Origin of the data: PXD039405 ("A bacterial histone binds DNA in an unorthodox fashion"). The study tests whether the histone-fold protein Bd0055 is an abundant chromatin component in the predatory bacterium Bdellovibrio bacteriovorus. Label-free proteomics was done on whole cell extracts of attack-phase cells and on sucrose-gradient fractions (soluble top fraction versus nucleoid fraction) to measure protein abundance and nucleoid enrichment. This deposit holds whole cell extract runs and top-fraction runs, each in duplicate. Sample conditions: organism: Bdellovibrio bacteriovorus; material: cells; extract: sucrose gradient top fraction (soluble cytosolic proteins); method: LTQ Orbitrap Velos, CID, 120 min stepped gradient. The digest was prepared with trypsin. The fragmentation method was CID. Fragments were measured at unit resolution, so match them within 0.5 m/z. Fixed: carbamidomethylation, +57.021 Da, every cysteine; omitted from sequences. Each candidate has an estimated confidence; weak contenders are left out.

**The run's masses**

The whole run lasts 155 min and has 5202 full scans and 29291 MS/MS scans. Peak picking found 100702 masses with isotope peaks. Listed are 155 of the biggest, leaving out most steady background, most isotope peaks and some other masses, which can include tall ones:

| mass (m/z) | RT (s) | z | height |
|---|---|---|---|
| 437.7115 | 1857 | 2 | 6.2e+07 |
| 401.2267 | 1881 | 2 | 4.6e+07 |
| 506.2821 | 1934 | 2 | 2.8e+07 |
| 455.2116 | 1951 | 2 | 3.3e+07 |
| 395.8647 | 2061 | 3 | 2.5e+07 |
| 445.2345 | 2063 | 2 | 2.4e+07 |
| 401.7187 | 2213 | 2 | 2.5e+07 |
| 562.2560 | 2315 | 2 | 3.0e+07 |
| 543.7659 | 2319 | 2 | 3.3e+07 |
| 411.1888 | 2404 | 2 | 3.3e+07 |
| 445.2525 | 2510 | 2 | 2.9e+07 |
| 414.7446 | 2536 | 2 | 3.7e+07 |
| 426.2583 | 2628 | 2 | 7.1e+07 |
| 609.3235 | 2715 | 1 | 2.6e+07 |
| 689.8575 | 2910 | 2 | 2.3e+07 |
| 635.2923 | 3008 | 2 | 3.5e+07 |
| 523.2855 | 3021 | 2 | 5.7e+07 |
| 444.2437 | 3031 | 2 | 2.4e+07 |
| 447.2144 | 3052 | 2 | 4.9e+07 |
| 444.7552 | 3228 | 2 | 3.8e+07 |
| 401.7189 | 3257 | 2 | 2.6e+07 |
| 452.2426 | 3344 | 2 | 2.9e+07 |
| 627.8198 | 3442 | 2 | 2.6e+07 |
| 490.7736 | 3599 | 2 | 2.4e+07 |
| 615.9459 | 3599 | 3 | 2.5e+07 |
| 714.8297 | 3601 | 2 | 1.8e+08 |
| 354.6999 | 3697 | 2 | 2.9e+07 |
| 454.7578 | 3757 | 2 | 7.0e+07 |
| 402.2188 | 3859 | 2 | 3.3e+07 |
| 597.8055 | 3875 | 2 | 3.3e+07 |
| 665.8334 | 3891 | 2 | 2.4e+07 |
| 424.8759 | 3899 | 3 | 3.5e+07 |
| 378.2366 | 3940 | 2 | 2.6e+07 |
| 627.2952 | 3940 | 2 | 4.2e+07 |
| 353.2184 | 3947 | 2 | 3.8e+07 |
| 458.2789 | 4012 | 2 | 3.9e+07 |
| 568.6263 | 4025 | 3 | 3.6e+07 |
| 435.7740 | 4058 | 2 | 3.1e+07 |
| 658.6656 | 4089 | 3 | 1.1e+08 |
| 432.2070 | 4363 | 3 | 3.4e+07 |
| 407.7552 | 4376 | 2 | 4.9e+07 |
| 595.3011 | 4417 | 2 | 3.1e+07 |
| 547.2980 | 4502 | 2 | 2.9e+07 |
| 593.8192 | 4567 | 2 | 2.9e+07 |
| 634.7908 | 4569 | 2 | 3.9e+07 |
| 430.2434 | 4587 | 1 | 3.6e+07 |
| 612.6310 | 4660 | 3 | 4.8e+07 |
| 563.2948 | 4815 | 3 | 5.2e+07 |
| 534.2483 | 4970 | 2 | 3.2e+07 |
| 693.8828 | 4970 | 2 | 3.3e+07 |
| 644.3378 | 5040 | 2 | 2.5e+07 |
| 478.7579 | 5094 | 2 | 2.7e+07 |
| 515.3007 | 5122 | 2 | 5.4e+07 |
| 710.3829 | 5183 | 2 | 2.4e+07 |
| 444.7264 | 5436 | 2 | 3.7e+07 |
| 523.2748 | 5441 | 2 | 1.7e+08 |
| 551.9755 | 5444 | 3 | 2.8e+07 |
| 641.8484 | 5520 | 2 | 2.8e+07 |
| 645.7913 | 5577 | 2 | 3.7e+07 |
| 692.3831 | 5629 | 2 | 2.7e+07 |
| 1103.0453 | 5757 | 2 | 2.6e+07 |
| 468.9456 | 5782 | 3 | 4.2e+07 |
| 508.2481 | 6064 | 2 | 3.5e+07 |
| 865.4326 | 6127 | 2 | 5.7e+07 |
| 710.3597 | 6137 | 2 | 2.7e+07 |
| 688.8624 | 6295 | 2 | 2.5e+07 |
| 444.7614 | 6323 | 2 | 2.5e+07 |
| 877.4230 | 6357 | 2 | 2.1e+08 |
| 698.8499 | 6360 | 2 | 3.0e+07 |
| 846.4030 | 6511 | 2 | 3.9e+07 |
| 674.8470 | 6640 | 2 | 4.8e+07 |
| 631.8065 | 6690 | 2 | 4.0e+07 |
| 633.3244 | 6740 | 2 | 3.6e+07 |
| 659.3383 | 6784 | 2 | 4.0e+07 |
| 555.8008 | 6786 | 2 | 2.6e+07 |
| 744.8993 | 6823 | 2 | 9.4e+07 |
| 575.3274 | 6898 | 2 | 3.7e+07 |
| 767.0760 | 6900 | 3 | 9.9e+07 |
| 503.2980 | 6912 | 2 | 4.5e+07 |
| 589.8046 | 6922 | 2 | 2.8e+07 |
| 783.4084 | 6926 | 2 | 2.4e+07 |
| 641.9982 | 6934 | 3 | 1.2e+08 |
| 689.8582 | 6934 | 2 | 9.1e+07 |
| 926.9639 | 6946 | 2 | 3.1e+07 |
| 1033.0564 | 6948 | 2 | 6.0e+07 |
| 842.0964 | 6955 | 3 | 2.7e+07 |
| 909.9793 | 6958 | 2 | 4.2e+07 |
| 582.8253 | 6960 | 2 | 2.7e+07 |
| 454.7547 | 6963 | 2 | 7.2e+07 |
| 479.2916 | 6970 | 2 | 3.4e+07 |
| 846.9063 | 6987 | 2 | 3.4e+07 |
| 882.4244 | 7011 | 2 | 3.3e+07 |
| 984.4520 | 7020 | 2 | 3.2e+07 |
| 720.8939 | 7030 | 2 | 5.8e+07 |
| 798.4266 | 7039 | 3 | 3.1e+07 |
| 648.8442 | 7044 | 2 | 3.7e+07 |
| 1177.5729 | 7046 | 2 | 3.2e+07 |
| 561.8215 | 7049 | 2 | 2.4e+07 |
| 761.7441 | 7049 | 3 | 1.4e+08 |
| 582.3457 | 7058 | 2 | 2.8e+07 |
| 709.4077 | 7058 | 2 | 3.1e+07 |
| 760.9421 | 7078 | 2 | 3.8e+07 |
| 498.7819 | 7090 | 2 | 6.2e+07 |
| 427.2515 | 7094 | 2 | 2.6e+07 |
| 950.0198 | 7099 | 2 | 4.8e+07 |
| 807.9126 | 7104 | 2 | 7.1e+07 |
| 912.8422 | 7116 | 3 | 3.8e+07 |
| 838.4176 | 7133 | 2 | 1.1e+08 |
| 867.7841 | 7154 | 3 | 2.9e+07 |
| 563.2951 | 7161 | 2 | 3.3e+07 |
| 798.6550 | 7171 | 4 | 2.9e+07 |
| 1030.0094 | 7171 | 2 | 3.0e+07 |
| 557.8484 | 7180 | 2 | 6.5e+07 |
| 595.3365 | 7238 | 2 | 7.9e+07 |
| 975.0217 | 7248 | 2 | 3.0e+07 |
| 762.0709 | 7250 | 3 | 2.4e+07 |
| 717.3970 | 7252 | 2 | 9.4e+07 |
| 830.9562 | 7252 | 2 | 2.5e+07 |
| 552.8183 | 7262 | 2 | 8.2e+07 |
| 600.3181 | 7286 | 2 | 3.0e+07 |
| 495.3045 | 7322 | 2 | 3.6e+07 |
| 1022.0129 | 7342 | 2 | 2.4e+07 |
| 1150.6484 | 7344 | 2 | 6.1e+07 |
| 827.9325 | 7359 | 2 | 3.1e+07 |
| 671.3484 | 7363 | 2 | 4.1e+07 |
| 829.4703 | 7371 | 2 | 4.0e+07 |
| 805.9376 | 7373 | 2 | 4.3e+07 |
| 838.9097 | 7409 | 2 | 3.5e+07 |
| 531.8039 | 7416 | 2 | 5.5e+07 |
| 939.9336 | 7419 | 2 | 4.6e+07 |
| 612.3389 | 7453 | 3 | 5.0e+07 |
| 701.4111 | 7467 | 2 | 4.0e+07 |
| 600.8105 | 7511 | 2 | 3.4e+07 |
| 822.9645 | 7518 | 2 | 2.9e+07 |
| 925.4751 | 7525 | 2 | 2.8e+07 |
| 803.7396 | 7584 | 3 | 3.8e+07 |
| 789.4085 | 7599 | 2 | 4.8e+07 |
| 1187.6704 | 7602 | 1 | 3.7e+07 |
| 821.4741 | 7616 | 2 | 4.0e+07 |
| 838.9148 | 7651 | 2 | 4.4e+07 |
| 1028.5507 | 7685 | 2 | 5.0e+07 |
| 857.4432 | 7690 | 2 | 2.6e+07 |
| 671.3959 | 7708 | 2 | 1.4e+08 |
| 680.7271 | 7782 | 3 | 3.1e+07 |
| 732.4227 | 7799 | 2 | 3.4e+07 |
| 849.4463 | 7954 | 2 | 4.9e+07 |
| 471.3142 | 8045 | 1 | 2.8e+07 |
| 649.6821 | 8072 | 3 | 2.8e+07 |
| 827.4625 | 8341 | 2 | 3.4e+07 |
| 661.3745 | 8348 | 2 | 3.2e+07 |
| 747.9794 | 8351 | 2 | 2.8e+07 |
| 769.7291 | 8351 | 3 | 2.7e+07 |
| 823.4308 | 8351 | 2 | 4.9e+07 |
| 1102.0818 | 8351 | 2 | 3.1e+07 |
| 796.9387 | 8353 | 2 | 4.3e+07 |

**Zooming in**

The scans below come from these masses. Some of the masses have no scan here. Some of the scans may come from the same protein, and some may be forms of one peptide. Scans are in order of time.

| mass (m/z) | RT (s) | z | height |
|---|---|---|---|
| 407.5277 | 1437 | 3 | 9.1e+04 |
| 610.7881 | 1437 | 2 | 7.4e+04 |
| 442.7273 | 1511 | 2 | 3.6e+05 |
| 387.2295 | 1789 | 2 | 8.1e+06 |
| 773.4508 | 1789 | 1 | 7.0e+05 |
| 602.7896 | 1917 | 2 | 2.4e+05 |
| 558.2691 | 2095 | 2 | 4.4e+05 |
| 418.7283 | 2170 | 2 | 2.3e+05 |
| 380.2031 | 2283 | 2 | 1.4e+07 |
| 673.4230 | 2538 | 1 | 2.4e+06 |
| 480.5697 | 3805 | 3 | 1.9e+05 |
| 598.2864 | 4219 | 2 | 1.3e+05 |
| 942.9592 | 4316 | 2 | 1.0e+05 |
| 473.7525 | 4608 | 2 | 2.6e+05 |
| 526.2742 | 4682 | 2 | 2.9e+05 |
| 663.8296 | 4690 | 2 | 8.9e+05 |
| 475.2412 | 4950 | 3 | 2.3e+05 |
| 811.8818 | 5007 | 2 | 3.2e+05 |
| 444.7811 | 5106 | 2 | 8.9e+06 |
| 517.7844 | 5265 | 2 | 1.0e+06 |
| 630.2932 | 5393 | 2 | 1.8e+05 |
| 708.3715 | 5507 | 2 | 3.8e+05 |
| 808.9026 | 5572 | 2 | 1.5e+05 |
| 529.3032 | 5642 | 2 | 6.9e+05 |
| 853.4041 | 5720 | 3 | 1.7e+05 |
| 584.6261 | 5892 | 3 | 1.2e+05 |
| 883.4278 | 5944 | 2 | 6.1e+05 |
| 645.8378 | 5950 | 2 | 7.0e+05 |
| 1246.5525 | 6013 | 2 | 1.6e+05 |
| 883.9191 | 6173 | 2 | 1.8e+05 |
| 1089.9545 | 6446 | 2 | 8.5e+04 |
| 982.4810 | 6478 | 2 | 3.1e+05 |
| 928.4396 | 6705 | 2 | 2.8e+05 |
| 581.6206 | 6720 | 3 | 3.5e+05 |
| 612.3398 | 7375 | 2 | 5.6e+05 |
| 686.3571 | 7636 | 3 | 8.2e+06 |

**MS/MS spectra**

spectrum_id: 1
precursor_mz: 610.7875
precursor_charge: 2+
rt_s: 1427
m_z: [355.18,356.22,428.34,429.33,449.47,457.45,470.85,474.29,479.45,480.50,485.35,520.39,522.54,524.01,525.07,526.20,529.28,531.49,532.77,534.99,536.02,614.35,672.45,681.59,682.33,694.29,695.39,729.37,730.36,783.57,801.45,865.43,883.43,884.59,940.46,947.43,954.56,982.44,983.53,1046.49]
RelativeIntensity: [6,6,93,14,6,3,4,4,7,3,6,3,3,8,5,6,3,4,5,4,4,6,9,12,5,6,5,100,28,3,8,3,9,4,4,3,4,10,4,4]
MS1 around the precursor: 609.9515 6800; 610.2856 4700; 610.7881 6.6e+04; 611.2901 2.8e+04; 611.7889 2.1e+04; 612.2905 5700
Identified fragments:
729.37  b6
730.36  b6 M+1
524.01  b9²⁺
614.35  b5
485.35  b4
1046.49  b9
457.45  a4
947.43  b8
865.43  y7
Top hit: AQREEDM(ox)AVR [firm, 99%]

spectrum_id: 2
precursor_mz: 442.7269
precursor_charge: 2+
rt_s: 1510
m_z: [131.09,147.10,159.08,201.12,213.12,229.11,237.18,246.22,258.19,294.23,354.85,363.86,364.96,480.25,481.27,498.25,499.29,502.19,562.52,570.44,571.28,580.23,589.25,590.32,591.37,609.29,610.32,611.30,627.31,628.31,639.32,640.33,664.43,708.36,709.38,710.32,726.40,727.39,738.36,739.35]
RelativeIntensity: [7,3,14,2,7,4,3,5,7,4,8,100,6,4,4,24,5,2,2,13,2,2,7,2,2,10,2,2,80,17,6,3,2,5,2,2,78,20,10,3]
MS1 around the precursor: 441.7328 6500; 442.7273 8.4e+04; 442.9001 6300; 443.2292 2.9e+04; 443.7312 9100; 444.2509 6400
Identified fragments:
363.86  y6²⁺
627.31  y5
726.40  y6
498.25  y4
727.39  y6 M+1
628.31  y5 M+1
159.08  b2
609.29  y5-H2O
738.36  b7
354.85  y6-H2O²⁺
131.09  a2
258.19  b3
639.32  b6
708.36  y6-H2O
246.22  y2
499.29  y4 M+1
480.25  y4-H2O
229.11  y2-NH3
739.35  b7 M+1
147.10  y1
640.33  b6 M+1
502.19  b5
Top hit: SAVEDHVK [firm, 99%]

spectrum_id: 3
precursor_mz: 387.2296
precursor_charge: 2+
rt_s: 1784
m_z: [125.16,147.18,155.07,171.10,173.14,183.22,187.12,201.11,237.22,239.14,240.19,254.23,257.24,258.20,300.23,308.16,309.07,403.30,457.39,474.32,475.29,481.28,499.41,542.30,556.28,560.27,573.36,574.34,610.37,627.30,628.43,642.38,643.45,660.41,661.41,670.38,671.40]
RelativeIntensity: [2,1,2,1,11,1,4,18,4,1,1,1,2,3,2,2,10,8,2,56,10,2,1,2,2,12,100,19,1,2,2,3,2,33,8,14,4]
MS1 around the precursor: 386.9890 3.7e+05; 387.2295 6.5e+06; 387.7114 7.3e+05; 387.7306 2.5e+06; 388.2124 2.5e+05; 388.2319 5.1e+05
Identified fragments:
573.36  y5
474.32  y4
660.41  y6
574.34  y5 M+1
201.11  b2
173.14  a2
475.29  y4 M+1
661.41  y6 M+1
403.30  y3
642.38  y6-H2O
258.20  y2-NH3
300.23  b3
556.28  y5-NH3
147.18  y1
Top hit: LSVAQQK [firm, 99%]

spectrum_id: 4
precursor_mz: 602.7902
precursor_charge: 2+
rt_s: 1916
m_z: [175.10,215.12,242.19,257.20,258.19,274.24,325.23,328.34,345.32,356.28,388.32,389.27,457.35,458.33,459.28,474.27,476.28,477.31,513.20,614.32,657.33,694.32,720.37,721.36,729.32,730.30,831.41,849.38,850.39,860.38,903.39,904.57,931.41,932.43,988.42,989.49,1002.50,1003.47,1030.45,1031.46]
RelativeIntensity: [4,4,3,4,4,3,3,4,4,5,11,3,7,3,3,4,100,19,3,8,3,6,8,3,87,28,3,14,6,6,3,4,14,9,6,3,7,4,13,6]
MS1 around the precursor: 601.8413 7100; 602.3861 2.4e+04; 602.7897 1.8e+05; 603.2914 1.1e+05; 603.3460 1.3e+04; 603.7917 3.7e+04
Against scan 1, the neutral mass is about 15.99 Da lighter. Shared peaks include that scan's b5 and b6. Shifted by that mass: scan 1's b8 to 931.41, b9 to 1030.45, y7 to 849.38.
Identified fragments:
476.28  y4
729.32  b6
730.30  b6 M+1
477.31  y4 M+1
931.41  b8
849.38  y7
1030.45  b9
932.43  b8 M+1
720.37  y6
614.32  b5
1002.50  a9
457.35  a4
850.39  y7 M+1
988.42  y8-NH3
1031.46  b9 M+1
860.38  b7
356.28  b3
257.20  y2-NH3
175.10  y1
345.32  y3
721.36  y6 M+1
831.41  y7-H2O
274.24  y2
989.49  y8-NH3 M+1
903.39  a8
Top hit: AQREEDMAVR [firm, 99%]

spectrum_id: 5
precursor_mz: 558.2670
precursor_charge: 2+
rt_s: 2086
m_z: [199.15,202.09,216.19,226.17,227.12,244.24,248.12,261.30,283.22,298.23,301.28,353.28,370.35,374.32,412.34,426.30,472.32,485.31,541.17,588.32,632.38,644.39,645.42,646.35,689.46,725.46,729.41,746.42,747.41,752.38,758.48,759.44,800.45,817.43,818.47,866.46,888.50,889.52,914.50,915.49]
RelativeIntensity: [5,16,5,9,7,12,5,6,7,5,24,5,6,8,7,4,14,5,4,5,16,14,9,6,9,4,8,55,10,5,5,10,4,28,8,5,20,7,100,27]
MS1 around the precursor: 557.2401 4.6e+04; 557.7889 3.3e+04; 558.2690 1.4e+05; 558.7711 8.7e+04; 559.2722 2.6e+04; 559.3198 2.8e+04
Identified fragments:
914.50  y8
746.42  y6
817.43  y7
915.49  y8 M+1
632.38  y5
202.09  b2
244.24  y2-NH3
747.41  y6 M+1
818.47  y7 M+1
374.32  y3
729.41  y6-NH3
261.30  y2
370.35  b4
353.28  b4-NH3
485.31  y4-H2O
800.45  y7-NH3
725.46  b7-NH3
Top hit: SNPANEELNK [good, 90%]

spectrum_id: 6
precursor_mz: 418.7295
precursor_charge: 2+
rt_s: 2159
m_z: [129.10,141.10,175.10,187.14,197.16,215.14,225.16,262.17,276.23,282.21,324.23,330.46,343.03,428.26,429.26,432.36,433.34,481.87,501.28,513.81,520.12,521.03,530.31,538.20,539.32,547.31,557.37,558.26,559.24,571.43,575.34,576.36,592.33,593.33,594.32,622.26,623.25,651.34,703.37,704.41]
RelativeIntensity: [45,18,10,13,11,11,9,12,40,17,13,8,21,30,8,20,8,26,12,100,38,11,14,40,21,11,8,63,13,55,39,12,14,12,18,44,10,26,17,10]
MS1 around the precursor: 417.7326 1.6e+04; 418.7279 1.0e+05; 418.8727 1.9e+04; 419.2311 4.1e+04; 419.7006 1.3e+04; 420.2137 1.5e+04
Identified fragments:
129.10  y1-H2O
538.20  y4
276.23  y2-H2O
428.26  b4
651.34  y5
282.21  b3-NH3
429.26  b4 M+1
Top hit: KGLEDFK [tentative, 60%]; alternatively KGLEFDK [speculative, 5%]
Two adjacent residues could be the other way round.

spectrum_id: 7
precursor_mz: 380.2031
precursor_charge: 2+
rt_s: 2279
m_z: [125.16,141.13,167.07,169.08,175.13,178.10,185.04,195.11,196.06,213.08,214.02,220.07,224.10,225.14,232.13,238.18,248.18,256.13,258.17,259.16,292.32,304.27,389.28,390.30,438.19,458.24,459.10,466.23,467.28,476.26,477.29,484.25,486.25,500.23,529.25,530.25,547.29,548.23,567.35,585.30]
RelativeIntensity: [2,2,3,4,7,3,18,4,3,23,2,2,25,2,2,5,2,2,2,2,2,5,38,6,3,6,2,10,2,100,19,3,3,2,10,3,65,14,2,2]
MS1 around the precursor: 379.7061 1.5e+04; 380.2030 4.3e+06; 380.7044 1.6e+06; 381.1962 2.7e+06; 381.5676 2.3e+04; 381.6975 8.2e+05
Identified fragments:
476.26  y4
547.29  y5
389.28  y3
213.08  b2
477.29  y4 M+1
185.04  a2
548.23  y5 M+1
466.23  b5-H2O
529.25  y5-H2O
175.13  y1
458.24  y4-H2O
390.30  y3 M+1
195.11  b2-H2O
484.25  b5
585.30  b6
256.13  a3
259.16  y2-NH3
567.35  b6-H2O
467.28  b5-H2O M+1
459.10  y4-H2O M+1
Top hit: DPASITR [fair, 65%]; alternatively DPASLTR [speculative, 25%]
The I/L forms fit the peaks equally well.

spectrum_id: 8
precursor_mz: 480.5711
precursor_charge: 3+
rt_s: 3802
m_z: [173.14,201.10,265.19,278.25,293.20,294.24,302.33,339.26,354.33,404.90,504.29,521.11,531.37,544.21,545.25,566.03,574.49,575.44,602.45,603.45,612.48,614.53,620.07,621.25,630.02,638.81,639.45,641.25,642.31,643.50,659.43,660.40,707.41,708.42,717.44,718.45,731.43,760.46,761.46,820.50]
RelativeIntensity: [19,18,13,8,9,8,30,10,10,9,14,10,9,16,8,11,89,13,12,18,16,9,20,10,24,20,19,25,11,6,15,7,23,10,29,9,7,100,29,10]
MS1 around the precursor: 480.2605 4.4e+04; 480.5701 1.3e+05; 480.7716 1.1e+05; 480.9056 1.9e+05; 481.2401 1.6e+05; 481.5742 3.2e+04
Identified fragments:
574.49  y9²⁺
707.41  y5
620.07  b5
544.21  y4
265.19  a2
354.33  y5²⁺
621.25  b5 M+1
820.50  y6
708.42  y5 M+1
521.11  b4
293.20  b2
545.25  y4 M+1
Top hit: YENNVLYIHM(ox)K [firm, 99%]

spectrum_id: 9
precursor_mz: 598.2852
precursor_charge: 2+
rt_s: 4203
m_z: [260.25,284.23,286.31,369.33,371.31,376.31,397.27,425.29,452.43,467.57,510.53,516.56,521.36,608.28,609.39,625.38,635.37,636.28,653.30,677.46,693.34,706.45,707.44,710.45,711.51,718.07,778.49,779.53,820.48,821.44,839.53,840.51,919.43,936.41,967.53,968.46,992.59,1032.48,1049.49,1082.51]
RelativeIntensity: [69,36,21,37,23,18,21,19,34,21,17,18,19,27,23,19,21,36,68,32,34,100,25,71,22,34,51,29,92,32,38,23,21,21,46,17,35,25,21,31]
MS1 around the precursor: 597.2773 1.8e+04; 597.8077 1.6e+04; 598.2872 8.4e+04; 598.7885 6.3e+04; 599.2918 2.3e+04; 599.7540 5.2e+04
Identified fragments:
706.45  y6
820.48  y7
710.45  b6
260.25  y2
653.30  b5
967.53  y8
636.28  b5-NH3
693.34  b6-NH3
821.44  y7 M+1
1082.51  y9
1032.48  b9-NH3
707.44  y6 M+1
371.31  y3-H2O
711.51  b6 M+1
635.37  b5-H2O
936.41  b8
1049.49  b9
919.43  b8-NH3
376.31  b3
968.46  y8 M+1
Top hit: LDM(ox)NYGPEIK [firm, 99%]

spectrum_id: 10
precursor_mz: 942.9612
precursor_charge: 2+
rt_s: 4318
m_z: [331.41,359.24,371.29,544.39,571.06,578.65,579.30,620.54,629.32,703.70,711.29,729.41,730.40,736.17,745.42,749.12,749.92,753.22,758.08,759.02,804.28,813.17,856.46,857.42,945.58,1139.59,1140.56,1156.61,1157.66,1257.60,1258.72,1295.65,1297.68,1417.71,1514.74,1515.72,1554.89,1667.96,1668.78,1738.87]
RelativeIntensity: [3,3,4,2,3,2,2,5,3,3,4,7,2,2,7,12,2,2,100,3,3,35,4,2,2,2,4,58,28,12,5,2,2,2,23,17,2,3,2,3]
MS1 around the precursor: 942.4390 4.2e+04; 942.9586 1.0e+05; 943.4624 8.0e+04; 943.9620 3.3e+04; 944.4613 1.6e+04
Identified fragments:
758.08  y14²⁺
1156.61  y11
813.17  y15-H2O²⁺
1157.66  y11 M+1
1514.74  y14
1515.72  y14 M+1
1257.60  y12
749.12  y14-H2O²⁺
729.41  b6
745.42  y7
620.54  y12-H2O²⁺
1258.72  y12 M+1
711.29  b6-H2O
371.29  b3
1140.56  b10
856.46  y8-NH3
1667.96  b15
1738.87  b16
629.32  y12²⁺
331.41  y3
1417.71  y13
1554.89  b14
857.42  y8-NH3 M+1
1668.78  b15 M+1
1139.59  y11-NH3
544.39  y5
730.40  b6 M+1
Top hit: LEQPCTPDAQSNNVIAK [firm, 99%]

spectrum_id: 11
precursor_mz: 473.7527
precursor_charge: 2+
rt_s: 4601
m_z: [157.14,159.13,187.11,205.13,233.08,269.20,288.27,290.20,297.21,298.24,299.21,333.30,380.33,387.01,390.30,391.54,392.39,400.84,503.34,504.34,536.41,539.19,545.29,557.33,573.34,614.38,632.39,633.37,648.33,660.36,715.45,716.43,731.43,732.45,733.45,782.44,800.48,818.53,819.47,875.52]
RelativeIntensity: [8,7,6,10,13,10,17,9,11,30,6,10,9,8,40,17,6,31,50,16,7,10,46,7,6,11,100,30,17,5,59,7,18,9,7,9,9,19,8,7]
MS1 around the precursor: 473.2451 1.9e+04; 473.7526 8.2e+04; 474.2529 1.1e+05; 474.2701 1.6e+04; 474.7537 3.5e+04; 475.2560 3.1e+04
Identified fragments:
632.39  y5
503.34  y4
390.30  y3
633.37  y5 M+1
818.53  y7
731.43  y6
504.34  y4 M+1
297.21  b4-H2O
614.38  b7
333.30  y2
782.44  b8-H2O
800.48  b8
732.45  y6 M+1
819.47  y7 M+1
875.52  y8
557.33  b6
159.13  imm. W
Top hit: AGSVELGWK [firm, 99%]

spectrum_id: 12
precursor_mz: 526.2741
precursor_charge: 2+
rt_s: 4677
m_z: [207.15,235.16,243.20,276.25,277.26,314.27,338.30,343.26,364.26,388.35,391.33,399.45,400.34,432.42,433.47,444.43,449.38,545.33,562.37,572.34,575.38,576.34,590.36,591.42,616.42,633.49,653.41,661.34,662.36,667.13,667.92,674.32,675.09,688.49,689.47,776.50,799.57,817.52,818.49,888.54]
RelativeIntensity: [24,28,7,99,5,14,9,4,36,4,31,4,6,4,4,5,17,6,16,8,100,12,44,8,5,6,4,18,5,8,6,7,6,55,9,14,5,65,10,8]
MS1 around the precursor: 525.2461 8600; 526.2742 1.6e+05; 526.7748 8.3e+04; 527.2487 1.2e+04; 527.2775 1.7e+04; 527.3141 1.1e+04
Identified fragments:
575.38  y5
276.25  y2
817.52  y7
688.49  y6
590.36  b5
364.26  b3
391.33  y3
235.16  b2
207.15  a2
661.34  b6
449.38  a4
562.37  a5
776.50  b7
576.34  y5 M+1
818.49  y7 M+1
689.47  y6 M+1
888.54  y8
591.42  b5 M+1
572.34  b5-H2O
633.49  a6
799.57  y7-H2O
662.36  b6 M+1
444.43  y4-H2O
Top hit: YAELLADTR [firm, 99%]

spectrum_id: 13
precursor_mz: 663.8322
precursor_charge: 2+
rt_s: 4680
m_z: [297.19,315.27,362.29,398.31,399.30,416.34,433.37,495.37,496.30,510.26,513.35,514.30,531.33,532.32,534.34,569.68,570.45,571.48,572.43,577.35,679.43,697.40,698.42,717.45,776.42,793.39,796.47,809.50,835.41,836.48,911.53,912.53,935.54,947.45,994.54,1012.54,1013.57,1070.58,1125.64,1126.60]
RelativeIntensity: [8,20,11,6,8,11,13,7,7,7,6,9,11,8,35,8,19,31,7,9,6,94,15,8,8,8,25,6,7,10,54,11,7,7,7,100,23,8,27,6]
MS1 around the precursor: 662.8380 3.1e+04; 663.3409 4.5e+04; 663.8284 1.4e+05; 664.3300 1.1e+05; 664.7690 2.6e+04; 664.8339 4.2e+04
Identified fragments:
1012.54  y9
697.40  y6
911.53  y8
534.34  y5
1125.64  y10
796.47  y7
1013.57  y9 M+1
315.27  b3
698.42  y6 M+1
433.37  y4
912.53  y8 M+1
531.33  b5
416.34  b4
362.29  y3
514.30  b5-NH3
793.39  b7
399.30  b4-NH3
297.19  b3-H2O
776.42  b7-NH3
947.45  b9-H2O
994.54  y9-H2O
679.43  y6-H2O
513.35  b5-H2O
1126.60  y10 M+1
398.31  b4-H2O
Top hit: NSLTDVYTATNK [firm, 99%]

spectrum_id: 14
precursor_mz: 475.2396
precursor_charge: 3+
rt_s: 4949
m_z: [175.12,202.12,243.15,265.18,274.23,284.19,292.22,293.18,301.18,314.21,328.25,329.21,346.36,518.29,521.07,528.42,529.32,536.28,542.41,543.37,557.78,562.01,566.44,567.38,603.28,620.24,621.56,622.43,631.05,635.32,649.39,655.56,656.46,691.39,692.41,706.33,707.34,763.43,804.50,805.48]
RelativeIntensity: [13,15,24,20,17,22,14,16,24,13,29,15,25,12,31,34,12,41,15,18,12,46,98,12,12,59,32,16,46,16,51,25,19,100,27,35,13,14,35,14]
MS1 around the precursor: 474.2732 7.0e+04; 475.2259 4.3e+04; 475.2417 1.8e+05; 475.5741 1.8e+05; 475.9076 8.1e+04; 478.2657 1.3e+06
Relative to scan 8, this peptide measures about 15.99 Da lighter. Recurring here: that scan's b2 and b5. Shifted by that mass, divided by the ion's charge: scan 8's y4 to 528.42, y5 to 691.39, y5²⁺ to 346.36, y6 to 804.50, y9²⁺ to 566.44.
Identified fragments:
691.39  y5
566.44  y9²⁺
620.24  b5
631.05  y10²⁺
804.50  y6
528.42  y4
692.41  y5 M+1
346.36  y5²⁺
265.18  a2
293.18  b2
805.48  y6 M+1
529.32  y4 M+1
Top hit: YENNVLYIHMK [firm, 99%]

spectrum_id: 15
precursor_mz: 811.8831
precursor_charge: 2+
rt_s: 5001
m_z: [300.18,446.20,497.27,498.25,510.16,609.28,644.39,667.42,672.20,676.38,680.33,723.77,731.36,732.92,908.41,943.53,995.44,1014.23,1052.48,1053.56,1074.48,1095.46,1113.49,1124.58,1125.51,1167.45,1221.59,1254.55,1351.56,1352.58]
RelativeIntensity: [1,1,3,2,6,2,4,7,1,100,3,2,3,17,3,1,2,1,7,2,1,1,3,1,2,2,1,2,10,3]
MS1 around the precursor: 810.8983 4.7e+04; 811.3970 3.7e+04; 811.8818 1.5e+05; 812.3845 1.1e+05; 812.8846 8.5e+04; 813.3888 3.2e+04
Identified fragments:
676.38  y13²⁺
732.92  y14²⁺
1351.56  y13
667.42  y13-H2O²⁺
1052.48  y10
510.16  y4
1352.58  y13 M+1
680.33  y6
1113.49  b12
908.41  y8
1167.45  y11
1254.55  y12
609.28  y5
1053.56  y10 M+1
1095.46  b12-H2O
Top hit: SALPSDGSIDAVSM(ox)EK [firm, 99%]

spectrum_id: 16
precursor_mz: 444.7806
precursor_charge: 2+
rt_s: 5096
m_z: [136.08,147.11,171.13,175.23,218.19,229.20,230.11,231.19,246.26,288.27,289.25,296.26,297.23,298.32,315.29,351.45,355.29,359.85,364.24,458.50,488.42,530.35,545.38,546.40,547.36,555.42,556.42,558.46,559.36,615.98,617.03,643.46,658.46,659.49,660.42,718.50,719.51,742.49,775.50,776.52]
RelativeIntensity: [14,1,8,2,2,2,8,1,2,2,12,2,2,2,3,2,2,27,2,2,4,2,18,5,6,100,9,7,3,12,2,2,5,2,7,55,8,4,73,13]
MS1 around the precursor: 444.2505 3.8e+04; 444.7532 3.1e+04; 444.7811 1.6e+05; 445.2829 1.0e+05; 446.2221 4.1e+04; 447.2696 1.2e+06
Identified fragments:
555.42  y5
775.50  y7
718.50  y6
359.85  y6²⁺
136.08  imm. Y
776.52  y7 M+1
556.42  y5 M+1
230.11  y4²⁺
719.51  y6 M+1
171.13  b2
742.49  b7
643.46  b6
229.20  y2-NH3
458.50  y4
530.35  b5
246.26  y2
147.11  y1
Top hit: IGYPVIVK [firm, 99%]

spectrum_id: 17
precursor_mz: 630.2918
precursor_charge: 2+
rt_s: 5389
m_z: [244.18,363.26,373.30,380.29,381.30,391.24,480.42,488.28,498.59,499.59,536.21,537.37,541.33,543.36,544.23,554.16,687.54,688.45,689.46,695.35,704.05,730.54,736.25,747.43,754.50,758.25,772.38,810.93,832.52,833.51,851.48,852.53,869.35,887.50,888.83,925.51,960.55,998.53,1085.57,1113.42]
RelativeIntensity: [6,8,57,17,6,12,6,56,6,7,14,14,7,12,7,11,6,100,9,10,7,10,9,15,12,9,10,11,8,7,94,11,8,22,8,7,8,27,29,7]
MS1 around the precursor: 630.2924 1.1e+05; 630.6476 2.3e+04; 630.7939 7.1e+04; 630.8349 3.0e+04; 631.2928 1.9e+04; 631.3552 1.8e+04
Identified fragments:
688.45  y6
851.48  y7
373.30  y3
488.28  y4
1085.57  y9
998.53  y8
887.50  b8
543.36  y9²⁺
391.24  b4-H2O
852.53  y7 M+1
772.38  b7
689.46  y6 M+1
869.35  b8-H2O
1113.42  b10
244.18  b3-H2O
Top hit: SSSFYSLDPEK [firm, 99%]

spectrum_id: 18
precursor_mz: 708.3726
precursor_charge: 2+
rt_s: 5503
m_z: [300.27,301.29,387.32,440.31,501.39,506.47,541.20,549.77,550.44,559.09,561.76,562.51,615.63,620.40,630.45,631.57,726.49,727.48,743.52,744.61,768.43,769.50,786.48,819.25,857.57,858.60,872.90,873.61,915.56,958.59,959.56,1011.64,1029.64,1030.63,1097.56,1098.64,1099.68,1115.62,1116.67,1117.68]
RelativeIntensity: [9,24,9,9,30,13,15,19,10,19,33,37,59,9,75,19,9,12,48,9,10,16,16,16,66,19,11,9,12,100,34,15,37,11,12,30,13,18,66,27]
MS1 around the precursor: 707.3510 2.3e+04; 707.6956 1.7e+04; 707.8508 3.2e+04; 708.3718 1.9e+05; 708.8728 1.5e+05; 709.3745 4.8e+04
Identified fragments:
958.59  y9
630.45  y6
1116.67  y11
857.57  y8
615.63  y12²⁺
743.52  y7
1029.64  y10
959.56  y9 M+1
501.39  y5
1098.64  b11-NH3 or y11-H2O
1117.68  y11 M+1
301.29  y3
631.57  y6 M+1
858.60  y8 M+1
559.09  y11²⁺
1115.62  b11
769.50  b8-NH3
786.48  b8
1011.64  y10-H2O
506.47  y10-H2O²⁺
1097.56  b11-H2O
915.56  b9
1030.63  y10 M+1
768.43  b8-H2O
387.32  b4
744.61  y7 M+1
440.31  b5-H2O
726.49  y7-NH3
300.27  b3
Top hit: GEISATNIESIGPK [firm, 99%]

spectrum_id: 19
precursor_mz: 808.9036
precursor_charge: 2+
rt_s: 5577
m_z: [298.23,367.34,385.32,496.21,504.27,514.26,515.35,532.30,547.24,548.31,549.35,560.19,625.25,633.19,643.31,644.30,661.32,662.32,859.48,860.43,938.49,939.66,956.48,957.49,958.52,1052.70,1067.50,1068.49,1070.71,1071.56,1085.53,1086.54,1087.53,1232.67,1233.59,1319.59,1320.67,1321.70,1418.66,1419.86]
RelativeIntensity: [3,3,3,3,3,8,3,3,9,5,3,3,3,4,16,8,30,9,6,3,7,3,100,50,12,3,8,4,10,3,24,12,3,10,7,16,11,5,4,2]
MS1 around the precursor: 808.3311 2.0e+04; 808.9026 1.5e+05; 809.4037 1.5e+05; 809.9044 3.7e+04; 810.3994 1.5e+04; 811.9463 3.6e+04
Identified fragments:
956.48  y9
957.49  y9 M+1
661.32  y6 or b6
1085.53  y10
643.31  b6-H2O or y6-H2O
1319.59  y12
1086.54  y10 M+1
1320.67  y12 M+1
1232.67  y11
1070.71  b10
547.24  y5
514.26  b5-H2O
1067.50  y10-H2O
1233.59  y11 M+1
633.19  a6
1418.66  y13
532.30  b5
1071.56  b10 M+1
385.32  b4
298.23  b3
367.34  b4-H2O
504.27  a5
515.35  b5-H2O M+1
1419.86  y13 M+1
Top hit: TPVSFEPTPNPATMK [firm, 99%]

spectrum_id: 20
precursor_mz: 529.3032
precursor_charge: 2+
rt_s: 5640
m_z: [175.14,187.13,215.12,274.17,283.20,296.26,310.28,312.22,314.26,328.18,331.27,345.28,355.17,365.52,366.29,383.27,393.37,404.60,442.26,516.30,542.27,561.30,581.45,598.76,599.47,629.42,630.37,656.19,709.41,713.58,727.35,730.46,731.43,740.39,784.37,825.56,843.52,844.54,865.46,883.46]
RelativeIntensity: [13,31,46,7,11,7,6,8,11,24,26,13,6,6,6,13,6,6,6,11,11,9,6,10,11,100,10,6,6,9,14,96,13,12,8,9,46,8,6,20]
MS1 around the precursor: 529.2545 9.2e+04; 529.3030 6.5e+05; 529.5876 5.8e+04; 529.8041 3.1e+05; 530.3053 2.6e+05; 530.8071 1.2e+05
Identified fragments:
629.42  y6
730.46  y7
215.12  b2
843.52  y8
187.13  a2
331.27  y3
328.18  b3
883.46  b9
727.35  b7
175.14  y1
731.43  y7 M+1
599.47  b6
516.30  y5
542.27  b5
314.26  y3-NH3
630.37  y6 M+1
825.56  y8-H2O
844.54  y8 M+1
784.37  b8
274.17  y2
865.46  b9-H2O
581.45  b6-H2O
442.26  y4-NH3
310.28  b3-H2O
709.41  b7-H2O
Top hit: DVLTLGQGVR [firm, 99%]

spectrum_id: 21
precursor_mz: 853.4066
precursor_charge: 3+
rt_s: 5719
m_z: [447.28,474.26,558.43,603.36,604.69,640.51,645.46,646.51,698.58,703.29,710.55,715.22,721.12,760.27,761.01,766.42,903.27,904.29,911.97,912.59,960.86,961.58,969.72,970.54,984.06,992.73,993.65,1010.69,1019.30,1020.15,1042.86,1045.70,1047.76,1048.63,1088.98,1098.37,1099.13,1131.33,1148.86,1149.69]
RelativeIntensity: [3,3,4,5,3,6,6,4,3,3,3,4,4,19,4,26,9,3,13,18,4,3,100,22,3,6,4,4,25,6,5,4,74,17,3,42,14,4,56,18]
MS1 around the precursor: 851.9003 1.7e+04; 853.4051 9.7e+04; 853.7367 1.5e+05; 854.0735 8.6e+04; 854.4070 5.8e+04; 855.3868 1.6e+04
Identified fragments:
969.72  y18²⁺
1047.76  y20²⁺
1148.86  y22²⁺
1098.37  y21²⁺
766.42  y22³⁺
1019.30  y19²⁺
760.27  y22-H2O³⁺
911.97  y17²⁺
903.27  y17-H2O²⁺ or y17-NH3²⁺
645.46  y6
603.36  b6-H2O
558.43  y5
1045.70  y10
447.28  b4-H2O
Top hit: VYTTGVDENANDAYSDVVSGTRPK [good, 90%]

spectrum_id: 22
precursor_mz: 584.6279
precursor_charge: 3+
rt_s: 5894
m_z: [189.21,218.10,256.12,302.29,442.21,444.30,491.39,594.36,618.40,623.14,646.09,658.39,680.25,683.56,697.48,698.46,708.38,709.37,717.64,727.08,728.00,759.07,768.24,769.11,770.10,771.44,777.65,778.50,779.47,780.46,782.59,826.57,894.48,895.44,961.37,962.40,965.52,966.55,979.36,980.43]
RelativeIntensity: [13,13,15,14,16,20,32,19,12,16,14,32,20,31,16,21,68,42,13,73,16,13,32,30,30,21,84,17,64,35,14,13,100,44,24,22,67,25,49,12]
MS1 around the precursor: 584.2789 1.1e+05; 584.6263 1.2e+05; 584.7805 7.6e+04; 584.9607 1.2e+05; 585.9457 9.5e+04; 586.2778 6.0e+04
Identified fragments:
777.65  y13²⁺
727.08  y12²⁺
491.39  b8²⁺
768.24  b13²⁺
658.39  y6
683.56  y11²⁺
771.44  y7
444.30  y4
646.09  b11-H2O²⁺
759.07  b13-H2O²⁺
218.10  y2
Top hit: TPTSMYYHLTIPEAK [firm, 98%]

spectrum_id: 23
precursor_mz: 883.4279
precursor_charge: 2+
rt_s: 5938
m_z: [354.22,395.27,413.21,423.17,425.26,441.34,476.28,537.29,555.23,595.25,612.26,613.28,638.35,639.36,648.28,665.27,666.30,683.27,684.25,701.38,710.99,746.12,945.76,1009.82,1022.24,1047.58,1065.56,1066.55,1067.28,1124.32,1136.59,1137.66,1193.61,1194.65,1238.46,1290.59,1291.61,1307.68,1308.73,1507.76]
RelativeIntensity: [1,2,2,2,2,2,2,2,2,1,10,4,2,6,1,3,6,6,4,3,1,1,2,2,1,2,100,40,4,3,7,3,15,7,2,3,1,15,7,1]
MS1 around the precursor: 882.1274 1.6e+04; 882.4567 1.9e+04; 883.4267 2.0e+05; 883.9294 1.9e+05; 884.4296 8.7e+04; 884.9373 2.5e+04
Identified fragments:
1065.56  y9
1066.55  y9 M+1
1307.68  y12
1193.61  y11
612.26  b6-H2O
1308.73  y12 M+1
1136.59  y10
1194.65  y11 M+1
683.27  b7-H2O
639.36  y5
701.38  b7
1137.66  y10 M+1
1047.58  y9-H2O
441.34  b4-H2O
476.28  y4
555.23  b5-H2O
Top hit: EESINGAPVTEYDLTK [firm, 99%]

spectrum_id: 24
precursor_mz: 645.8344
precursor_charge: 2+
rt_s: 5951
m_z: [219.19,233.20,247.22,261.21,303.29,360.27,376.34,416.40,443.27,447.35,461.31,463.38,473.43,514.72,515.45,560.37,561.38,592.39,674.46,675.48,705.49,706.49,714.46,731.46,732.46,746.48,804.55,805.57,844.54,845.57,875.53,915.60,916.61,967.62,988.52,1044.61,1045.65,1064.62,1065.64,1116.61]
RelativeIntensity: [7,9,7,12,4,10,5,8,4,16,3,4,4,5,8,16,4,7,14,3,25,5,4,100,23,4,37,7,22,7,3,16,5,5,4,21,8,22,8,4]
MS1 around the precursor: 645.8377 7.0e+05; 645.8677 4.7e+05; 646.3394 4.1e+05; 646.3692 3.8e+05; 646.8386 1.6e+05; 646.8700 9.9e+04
Identified fragments:
731.46  y6
732.46  y6 M+1
844.54  y7
1044.61  y9
915.60  y8
560.37  b5
447.35  b4
674.46  y5
1045.65  y9 M+1
416.40  y3
219.19  a2
845.57  y7 M+1
247.22  b2
376.34  b3
916.61  y8 M+1
746.48  b7
1116.61  b10
988.52  b9
714.46  y6-NH3
303.29  y2
561.38  b5 M+1
675.48  y5 M+1
875.53  b8
Top hit: FVEALGEELQR [good, 90%]

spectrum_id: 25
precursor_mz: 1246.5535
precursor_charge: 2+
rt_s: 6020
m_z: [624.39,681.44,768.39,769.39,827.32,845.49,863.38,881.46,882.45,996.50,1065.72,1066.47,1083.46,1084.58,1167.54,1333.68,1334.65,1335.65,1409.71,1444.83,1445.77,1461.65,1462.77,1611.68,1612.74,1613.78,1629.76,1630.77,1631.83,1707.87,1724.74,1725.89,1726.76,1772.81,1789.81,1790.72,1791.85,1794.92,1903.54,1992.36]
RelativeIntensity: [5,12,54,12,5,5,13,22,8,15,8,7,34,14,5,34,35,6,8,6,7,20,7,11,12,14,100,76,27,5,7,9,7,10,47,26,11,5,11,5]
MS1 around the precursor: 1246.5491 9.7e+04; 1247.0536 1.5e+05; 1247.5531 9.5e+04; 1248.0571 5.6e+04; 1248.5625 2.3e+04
Identified fragments:
1629.76  y15
1630.77  y15 M+1
768.39  y7
1789.81  y16
1334.65  y12 M+1
1333.68  y12
1083.46  y10
1790.72  y16 M+1
881.46  y8
1461.65  y13
996.50  y9
1084.58  y10 M+1
863.38  b8
681.44  y6
769.39  y7 M+1
1611.68  b15
1772.81  y16-NH3
1725.89  b16 M+1
1065.72  y20-H2O²⁺
882.45  y8 M+1
1409.71  b13
1066.47  y10-NH3
1462.77  y13 M+1
1724.74  b16
624.39  y5
1707.87  b16-NH3
1794.92  b17-NH3
845.49  b8-H2O
Top hit: TQDASSLCPAQSYSDISGNATYR [good, 90%]

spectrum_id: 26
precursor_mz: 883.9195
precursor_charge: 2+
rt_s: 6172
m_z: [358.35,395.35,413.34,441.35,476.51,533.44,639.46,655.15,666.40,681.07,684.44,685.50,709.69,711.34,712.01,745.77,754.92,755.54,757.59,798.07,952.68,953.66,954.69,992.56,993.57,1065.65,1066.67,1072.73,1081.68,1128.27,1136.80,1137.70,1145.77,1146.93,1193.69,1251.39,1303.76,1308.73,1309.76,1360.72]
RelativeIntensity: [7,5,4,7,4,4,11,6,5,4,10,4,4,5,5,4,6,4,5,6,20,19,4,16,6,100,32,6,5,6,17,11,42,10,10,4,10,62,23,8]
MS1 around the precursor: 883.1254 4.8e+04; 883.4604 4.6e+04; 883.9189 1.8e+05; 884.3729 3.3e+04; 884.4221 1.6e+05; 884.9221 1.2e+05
Compared with scan 23, this peptide measures about 0.98 Da heavier. Recurring here: scan 23's y4, y5, y9, y10 and y11.
Identified fragments:
1065.65  y9
1308.73  y12
1066.67  y9 M+1
1309.76  y12 M+1
1136.80  y10
639.46  y5
1137.70  y10 M+1
1193.69  y11
684.44  b7-H2O
441.35  b4-H2O
655.15  y12²⁺
754.92  y14²⁺
476.51  y4
533.44  y9²⁺
Top hit: EESIN(deam)GAPVTEYDLTK [firm, 99%]

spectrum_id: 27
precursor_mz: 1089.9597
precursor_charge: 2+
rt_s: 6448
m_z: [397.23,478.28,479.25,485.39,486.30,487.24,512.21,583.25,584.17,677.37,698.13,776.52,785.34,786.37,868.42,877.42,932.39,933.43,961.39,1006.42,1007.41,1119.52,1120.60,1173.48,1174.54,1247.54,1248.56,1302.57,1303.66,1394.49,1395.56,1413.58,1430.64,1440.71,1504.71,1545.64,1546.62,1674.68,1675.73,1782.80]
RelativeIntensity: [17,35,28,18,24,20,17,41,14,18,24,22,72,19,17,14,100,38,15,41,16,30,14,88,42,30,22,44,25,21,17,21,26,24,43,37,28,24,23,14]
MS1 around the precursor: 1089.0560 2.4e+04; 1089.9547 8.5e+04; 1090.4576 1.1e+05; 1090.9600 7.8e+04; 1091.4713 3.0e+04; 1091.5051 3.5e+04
Identified fragments:
932.39  y8
1173.48  y10
785.34  y7
1302.57  y11
1174.54  y10 M+1
1006.42  b8
583.25  y5
933.43  y8 M+1
1545.64  y13
1119.52  b9
1247.54  b10
1546.62  y13 M+1
1430.64  y12
1303.66  y11 M+1
1674.68  y14
1675.73  y14 M+1
1248.56  b10 M+1
1394.49  b11
1413.58  y12-NH3
786.37  y7 M+1
512.21  y4
1395.56  b11 M+1
397.23  y3
1007.41  b8 M+1
877.42  b7
584.17  y5 M+1
1782.80  b15
1120.60  b9 M+1
Top hit: FDLEEDQELQM(ox)SDADYSK [good, 90%]

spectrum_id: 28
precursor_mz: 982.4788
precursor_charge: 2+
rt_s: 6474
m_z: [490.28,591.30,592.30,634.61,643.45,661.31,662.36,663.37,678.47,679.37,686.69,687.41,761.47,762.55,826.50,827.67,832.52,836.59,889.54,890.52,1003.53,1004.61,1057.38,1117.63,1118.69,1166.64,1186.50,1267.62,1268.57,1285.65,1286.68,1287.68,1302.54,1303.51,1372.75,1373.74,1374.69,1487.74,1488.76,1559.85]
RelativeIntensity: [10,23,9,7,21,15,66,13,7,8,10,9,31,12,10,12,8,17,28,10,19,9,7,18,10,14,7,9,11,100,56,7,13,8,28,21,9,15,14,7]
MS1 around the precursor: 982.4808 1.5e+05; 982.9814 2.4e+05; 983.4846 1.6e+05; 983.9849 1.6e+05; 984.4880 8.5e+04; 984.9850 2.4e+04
Identified fragments:
1285.65  y13
662.36  y6
1286.68  y13 M+1
761.47  y7
889.54  y9
1372.75  y14
591.30  y5
643.45  y13²⁺
1003.53  y10
1117.63  y11
836.59  y17²⁺
661.31  b6-H2O
1487.74  y15
1488.76  y15 M+1
1302.54  b13
663.37  y6 M+1
827.67  y17-H2O²⁺
762.55  y7 M+1
1268.57  y13-NH3
1118.69  y11 M+1
890.52  y9 M+1
490.28  y4
592.30  b5
1004.61  y10 M+1
1267.62  y13-H2O
832.52  y8
679.37  b6
1303.51  b13 M+1
634.61  y13-H2O²⁺
1186.50  b12-NH3
1057.38  b10-H2O
Top hit: EYLADSPANNGAVATMAIR [firm, 99%]

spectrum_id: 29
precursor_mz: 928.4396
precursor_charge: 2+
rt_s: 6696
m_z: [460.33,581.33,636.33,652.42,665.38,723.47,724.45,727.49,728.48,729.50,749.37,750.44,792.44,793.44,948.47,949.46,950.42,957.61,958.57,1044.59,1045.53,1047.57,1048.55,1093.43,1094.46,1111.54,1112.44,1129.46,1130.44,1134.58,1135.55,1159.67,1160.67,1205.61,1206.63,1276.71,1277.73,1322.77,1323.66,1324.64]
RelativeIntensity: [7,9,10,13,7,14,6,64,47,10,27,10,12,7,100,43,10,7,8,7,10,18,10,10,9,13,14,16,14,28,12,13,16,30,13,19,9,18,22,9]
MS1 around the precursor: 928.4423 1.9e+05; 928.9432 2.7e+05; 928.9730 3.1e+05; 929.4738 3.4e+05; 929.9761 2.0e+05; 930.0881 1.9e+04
Identified fragments:
727.49  y7
1322.77  y12
1129.46  b10
1130.44  b10 M+1
1159.67  y11
1111.54  b10-H2O
460.33  y4
1044.59  y10
957.61  y9
Top hit: GTM(ox)DIYDSTEPGLALTR [good, 90%]

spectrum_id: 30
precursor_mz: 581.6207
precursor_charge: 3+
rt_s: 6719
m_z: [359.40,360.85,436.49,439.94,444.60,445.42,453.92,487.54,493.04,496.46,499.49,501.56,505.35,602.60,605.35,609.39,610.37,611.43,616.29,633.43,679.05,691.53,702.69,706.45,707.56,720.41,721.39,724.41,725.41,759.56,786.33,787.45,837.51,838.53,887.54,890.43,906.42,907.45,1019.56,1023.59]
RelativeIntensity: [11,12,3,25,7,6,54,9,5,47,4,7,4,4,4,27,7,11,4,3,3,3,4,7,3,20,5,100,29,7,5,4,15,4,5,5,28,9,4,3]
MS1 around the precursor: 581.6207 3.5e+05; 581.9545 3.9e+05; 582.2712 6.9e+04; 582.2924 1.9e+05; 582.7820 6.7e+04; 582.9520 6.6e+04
Identified fragments:
724.41  y6
453.92  b7²⁺
725.41  y6 M+1
906.42  b7
609.39  y5
720.41  b6
837.51  y7
360.85  b6²⁺
611.43  b10²⁺
359.40  y3
907.45  b7 M+1
706.45  y6-H2O
759.56  y12²⁺
610.37  y5 M+1
721.39  b6 M+1
1019.56  b8
505.35  y4-NH3
838.53  y7 M+1
605.35  b5
1023.59  y8
707.56  y6-H2O M+1
Top hit: PQLHEDWIDSYALR [firm, 99%]

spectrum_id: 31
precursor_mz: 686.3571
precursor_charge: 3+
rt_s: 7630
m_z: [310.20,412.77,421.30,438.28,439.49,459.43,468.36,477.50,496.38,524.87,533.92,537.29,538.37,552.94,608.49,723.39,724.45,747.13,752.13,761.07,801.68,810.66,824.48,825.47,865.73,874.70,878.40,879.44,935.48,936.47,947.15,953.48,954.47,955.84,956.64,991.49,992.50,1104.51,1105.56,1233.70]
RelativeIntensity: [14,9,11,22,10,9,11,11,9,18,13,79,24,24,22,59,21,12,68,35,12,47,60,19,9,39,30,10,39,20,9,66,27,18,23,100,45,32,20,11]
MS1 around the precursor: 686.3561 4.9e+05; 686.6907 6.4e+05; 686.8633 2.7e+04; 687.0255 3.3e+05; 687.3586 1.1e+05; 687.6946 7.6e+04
Identified fragments: nothing assigned
Top hit: unknown

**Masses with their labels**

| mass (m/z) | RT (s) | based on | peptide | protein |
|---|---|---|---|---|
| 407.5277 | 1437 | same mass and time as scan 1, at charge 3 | AQREEDM(ox)AVR | Cytochrome c domain-containing protein (Q6MNS8) |
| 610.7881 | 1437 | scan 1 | AQREEDM(ox)AVR | Cytochrome c domain-containing protein (Q6MNS8) |
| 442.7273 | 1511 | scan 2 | SAVEDHVK | Uncharacterized protein (Q6MR82) |
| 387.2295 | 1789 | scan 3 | LSVAQQK | rpsR |
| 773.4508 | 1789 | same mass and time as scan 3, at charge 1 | LSVAQQK | rpsR |
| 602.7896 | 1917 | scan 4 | AQREEDMAVR | Cytochrome c domain-containing protein (Q6MNS8) |
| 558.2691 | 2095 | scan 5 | SNPANEELNK | Cytochrome c domain-containing protein (Q6MNS8) |
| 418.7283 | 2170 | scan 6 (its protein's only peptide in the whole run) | KGLEDFK (uncertain) | Putative amino acid ABC transporter (Q6MN34), if the peptide is right (rests on one peptide) |
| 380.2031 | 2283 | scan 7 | DPASITR (I or L uncertain) | rpsR |
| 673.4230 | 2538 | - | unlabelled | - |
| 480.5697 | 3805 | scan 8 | YENNVLYIHM(ox)K | NifU related protein (Q6MKP7) |
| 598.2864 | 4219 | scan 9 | LDM(ox)NYGPEIK | DUF1266 domain-containing protein (Q6MI61) |
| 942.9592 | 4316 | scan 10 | LEQPCTPDAQSNNVIAK | srkA |
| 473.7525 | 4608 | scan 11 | AGSVELGWK | Uncharacterized protein (Q6MR82) |
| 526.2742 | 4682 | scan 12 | YAELLADTR | Uncharacterized protein (Q6MR82) |
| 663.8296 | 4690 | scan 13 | NSLTDVYTATNK | Uncharacterized protein (Q6MGZ3) |
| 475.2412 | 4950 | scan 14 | YENNVLYIHMK | NifU related protein (Q6MKP7) |
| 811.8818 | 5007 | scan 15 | SALPSDGSIDAVSM(ox)EK | DUF1266 domain-containing protein (Q6MI61) |
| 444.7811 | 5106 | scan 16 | IGYPVIVK | Pyruvate carboxylase (Q6MHG7) |
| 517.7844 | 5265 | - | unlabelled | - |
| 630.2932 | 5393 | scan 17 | SSSFYSLDPEK | srkA |
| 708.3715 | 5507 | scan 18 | GEISATNIESIGPK | Uncharacterized protein (Q6MR82) |
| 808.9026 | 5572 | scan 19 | TPVSFEPTPNPATMK | NifU related protein (Q6MKP7) |
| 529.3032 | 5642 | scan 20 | DVLTLGQGVR | Cytochrome c domain-containing protein (Q6MNS8) |
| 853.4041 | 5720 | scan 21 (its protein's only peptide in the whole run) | VYTTGVDENANDAYSDVVSGTRPK | tolC (rests on one peptide) |
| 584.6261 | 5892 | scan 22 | TPTSMYYHLTIPEAK | Uncharacterized protein (Q6MR82) |
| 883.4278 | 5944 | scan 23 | EESINGAPVTEYDLTK | Uncharacterized protein (Q6MGZ3) |
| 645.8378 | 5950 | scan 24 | FVEALGEELQR | Cytochrome c domain-containing protein (Q6MNS8) |
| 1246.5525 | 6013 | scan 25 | TQDASSLCPAQSYSDISGNATYR | Uncharacterized protein (Q6MGZ3) |
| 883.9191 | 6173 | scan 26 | EESIN(deam)GAPVTEYDLTK | Uncharacterized protein (Q6MGZ3) |
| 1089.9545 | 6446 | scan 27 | FDLEEDQELQM(ox)SDADYSK | DUF1266 domain-containing protein (Q6MI61) |
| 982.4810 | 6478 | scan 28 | EYLADSPANNGAVATMAIR | Uncharacterized protein (Q6MGZ3) |
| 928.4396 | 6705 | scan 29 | GTM(ox)DIYDSTEPGLALTR | Cytochrome c domain-containing protein (Q6MNS8) |
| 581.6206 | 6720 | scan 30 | PQLHEDWIDSYALR | pcnB |
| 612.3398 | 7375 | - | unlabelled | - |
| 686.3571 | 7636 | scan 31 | unlabelled | - |

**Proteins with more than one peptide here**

- Scans 1, 4, 5, 20, 24 and 29: 5 peptides of Cytochrome c domain-containing protein (Bd1159, Q6MNS8). These scans cover residues 118-134, 145-164, 459-468 and 480-490 of its 515 residues.
- Scans 2, 11, 12, 18 and 22: 5 peptides of Uncharacterized protein (Bd0214, Q6MR82). These scans cover residues 11-18, 36-44, 197-210, 223-231 and 233-247 of its 288 residues.
- Scans 3 and 7: 2 peptides of Small ribosomal subunit protein bS18 (rpsR, Q6MPB8). These scans cover residues 23-29 and 45-51 of its 89 residues.
- Scans 8, 14 and 19: 2 peptides of NifU related protein (Bd2341, Q6MKP7). These scans cover residues 7-21 and 142-152 of its 186 residues.
- Scans 9, 15 and 27: 3 peptides of DUF1266 domain-containing protein (Bd3309, Q6MI61). These scans cover residues 64-73, 113-128 and 135-152 of its 256 residues.
- Scans 10 and 17: 2 peptides of Stress response kinase A (srkA, Q6MH53). These scans cover residues 4-14 and 45-61 of its 324 residues.
- Scans 13, 23, 25, 26 and 28: 4 peptides of Uncharacterized protein (Bd3772, Q6MGZ3). These scans cover residues 160-178, 181-192, 341-363 and 398-413 of its 441 residues.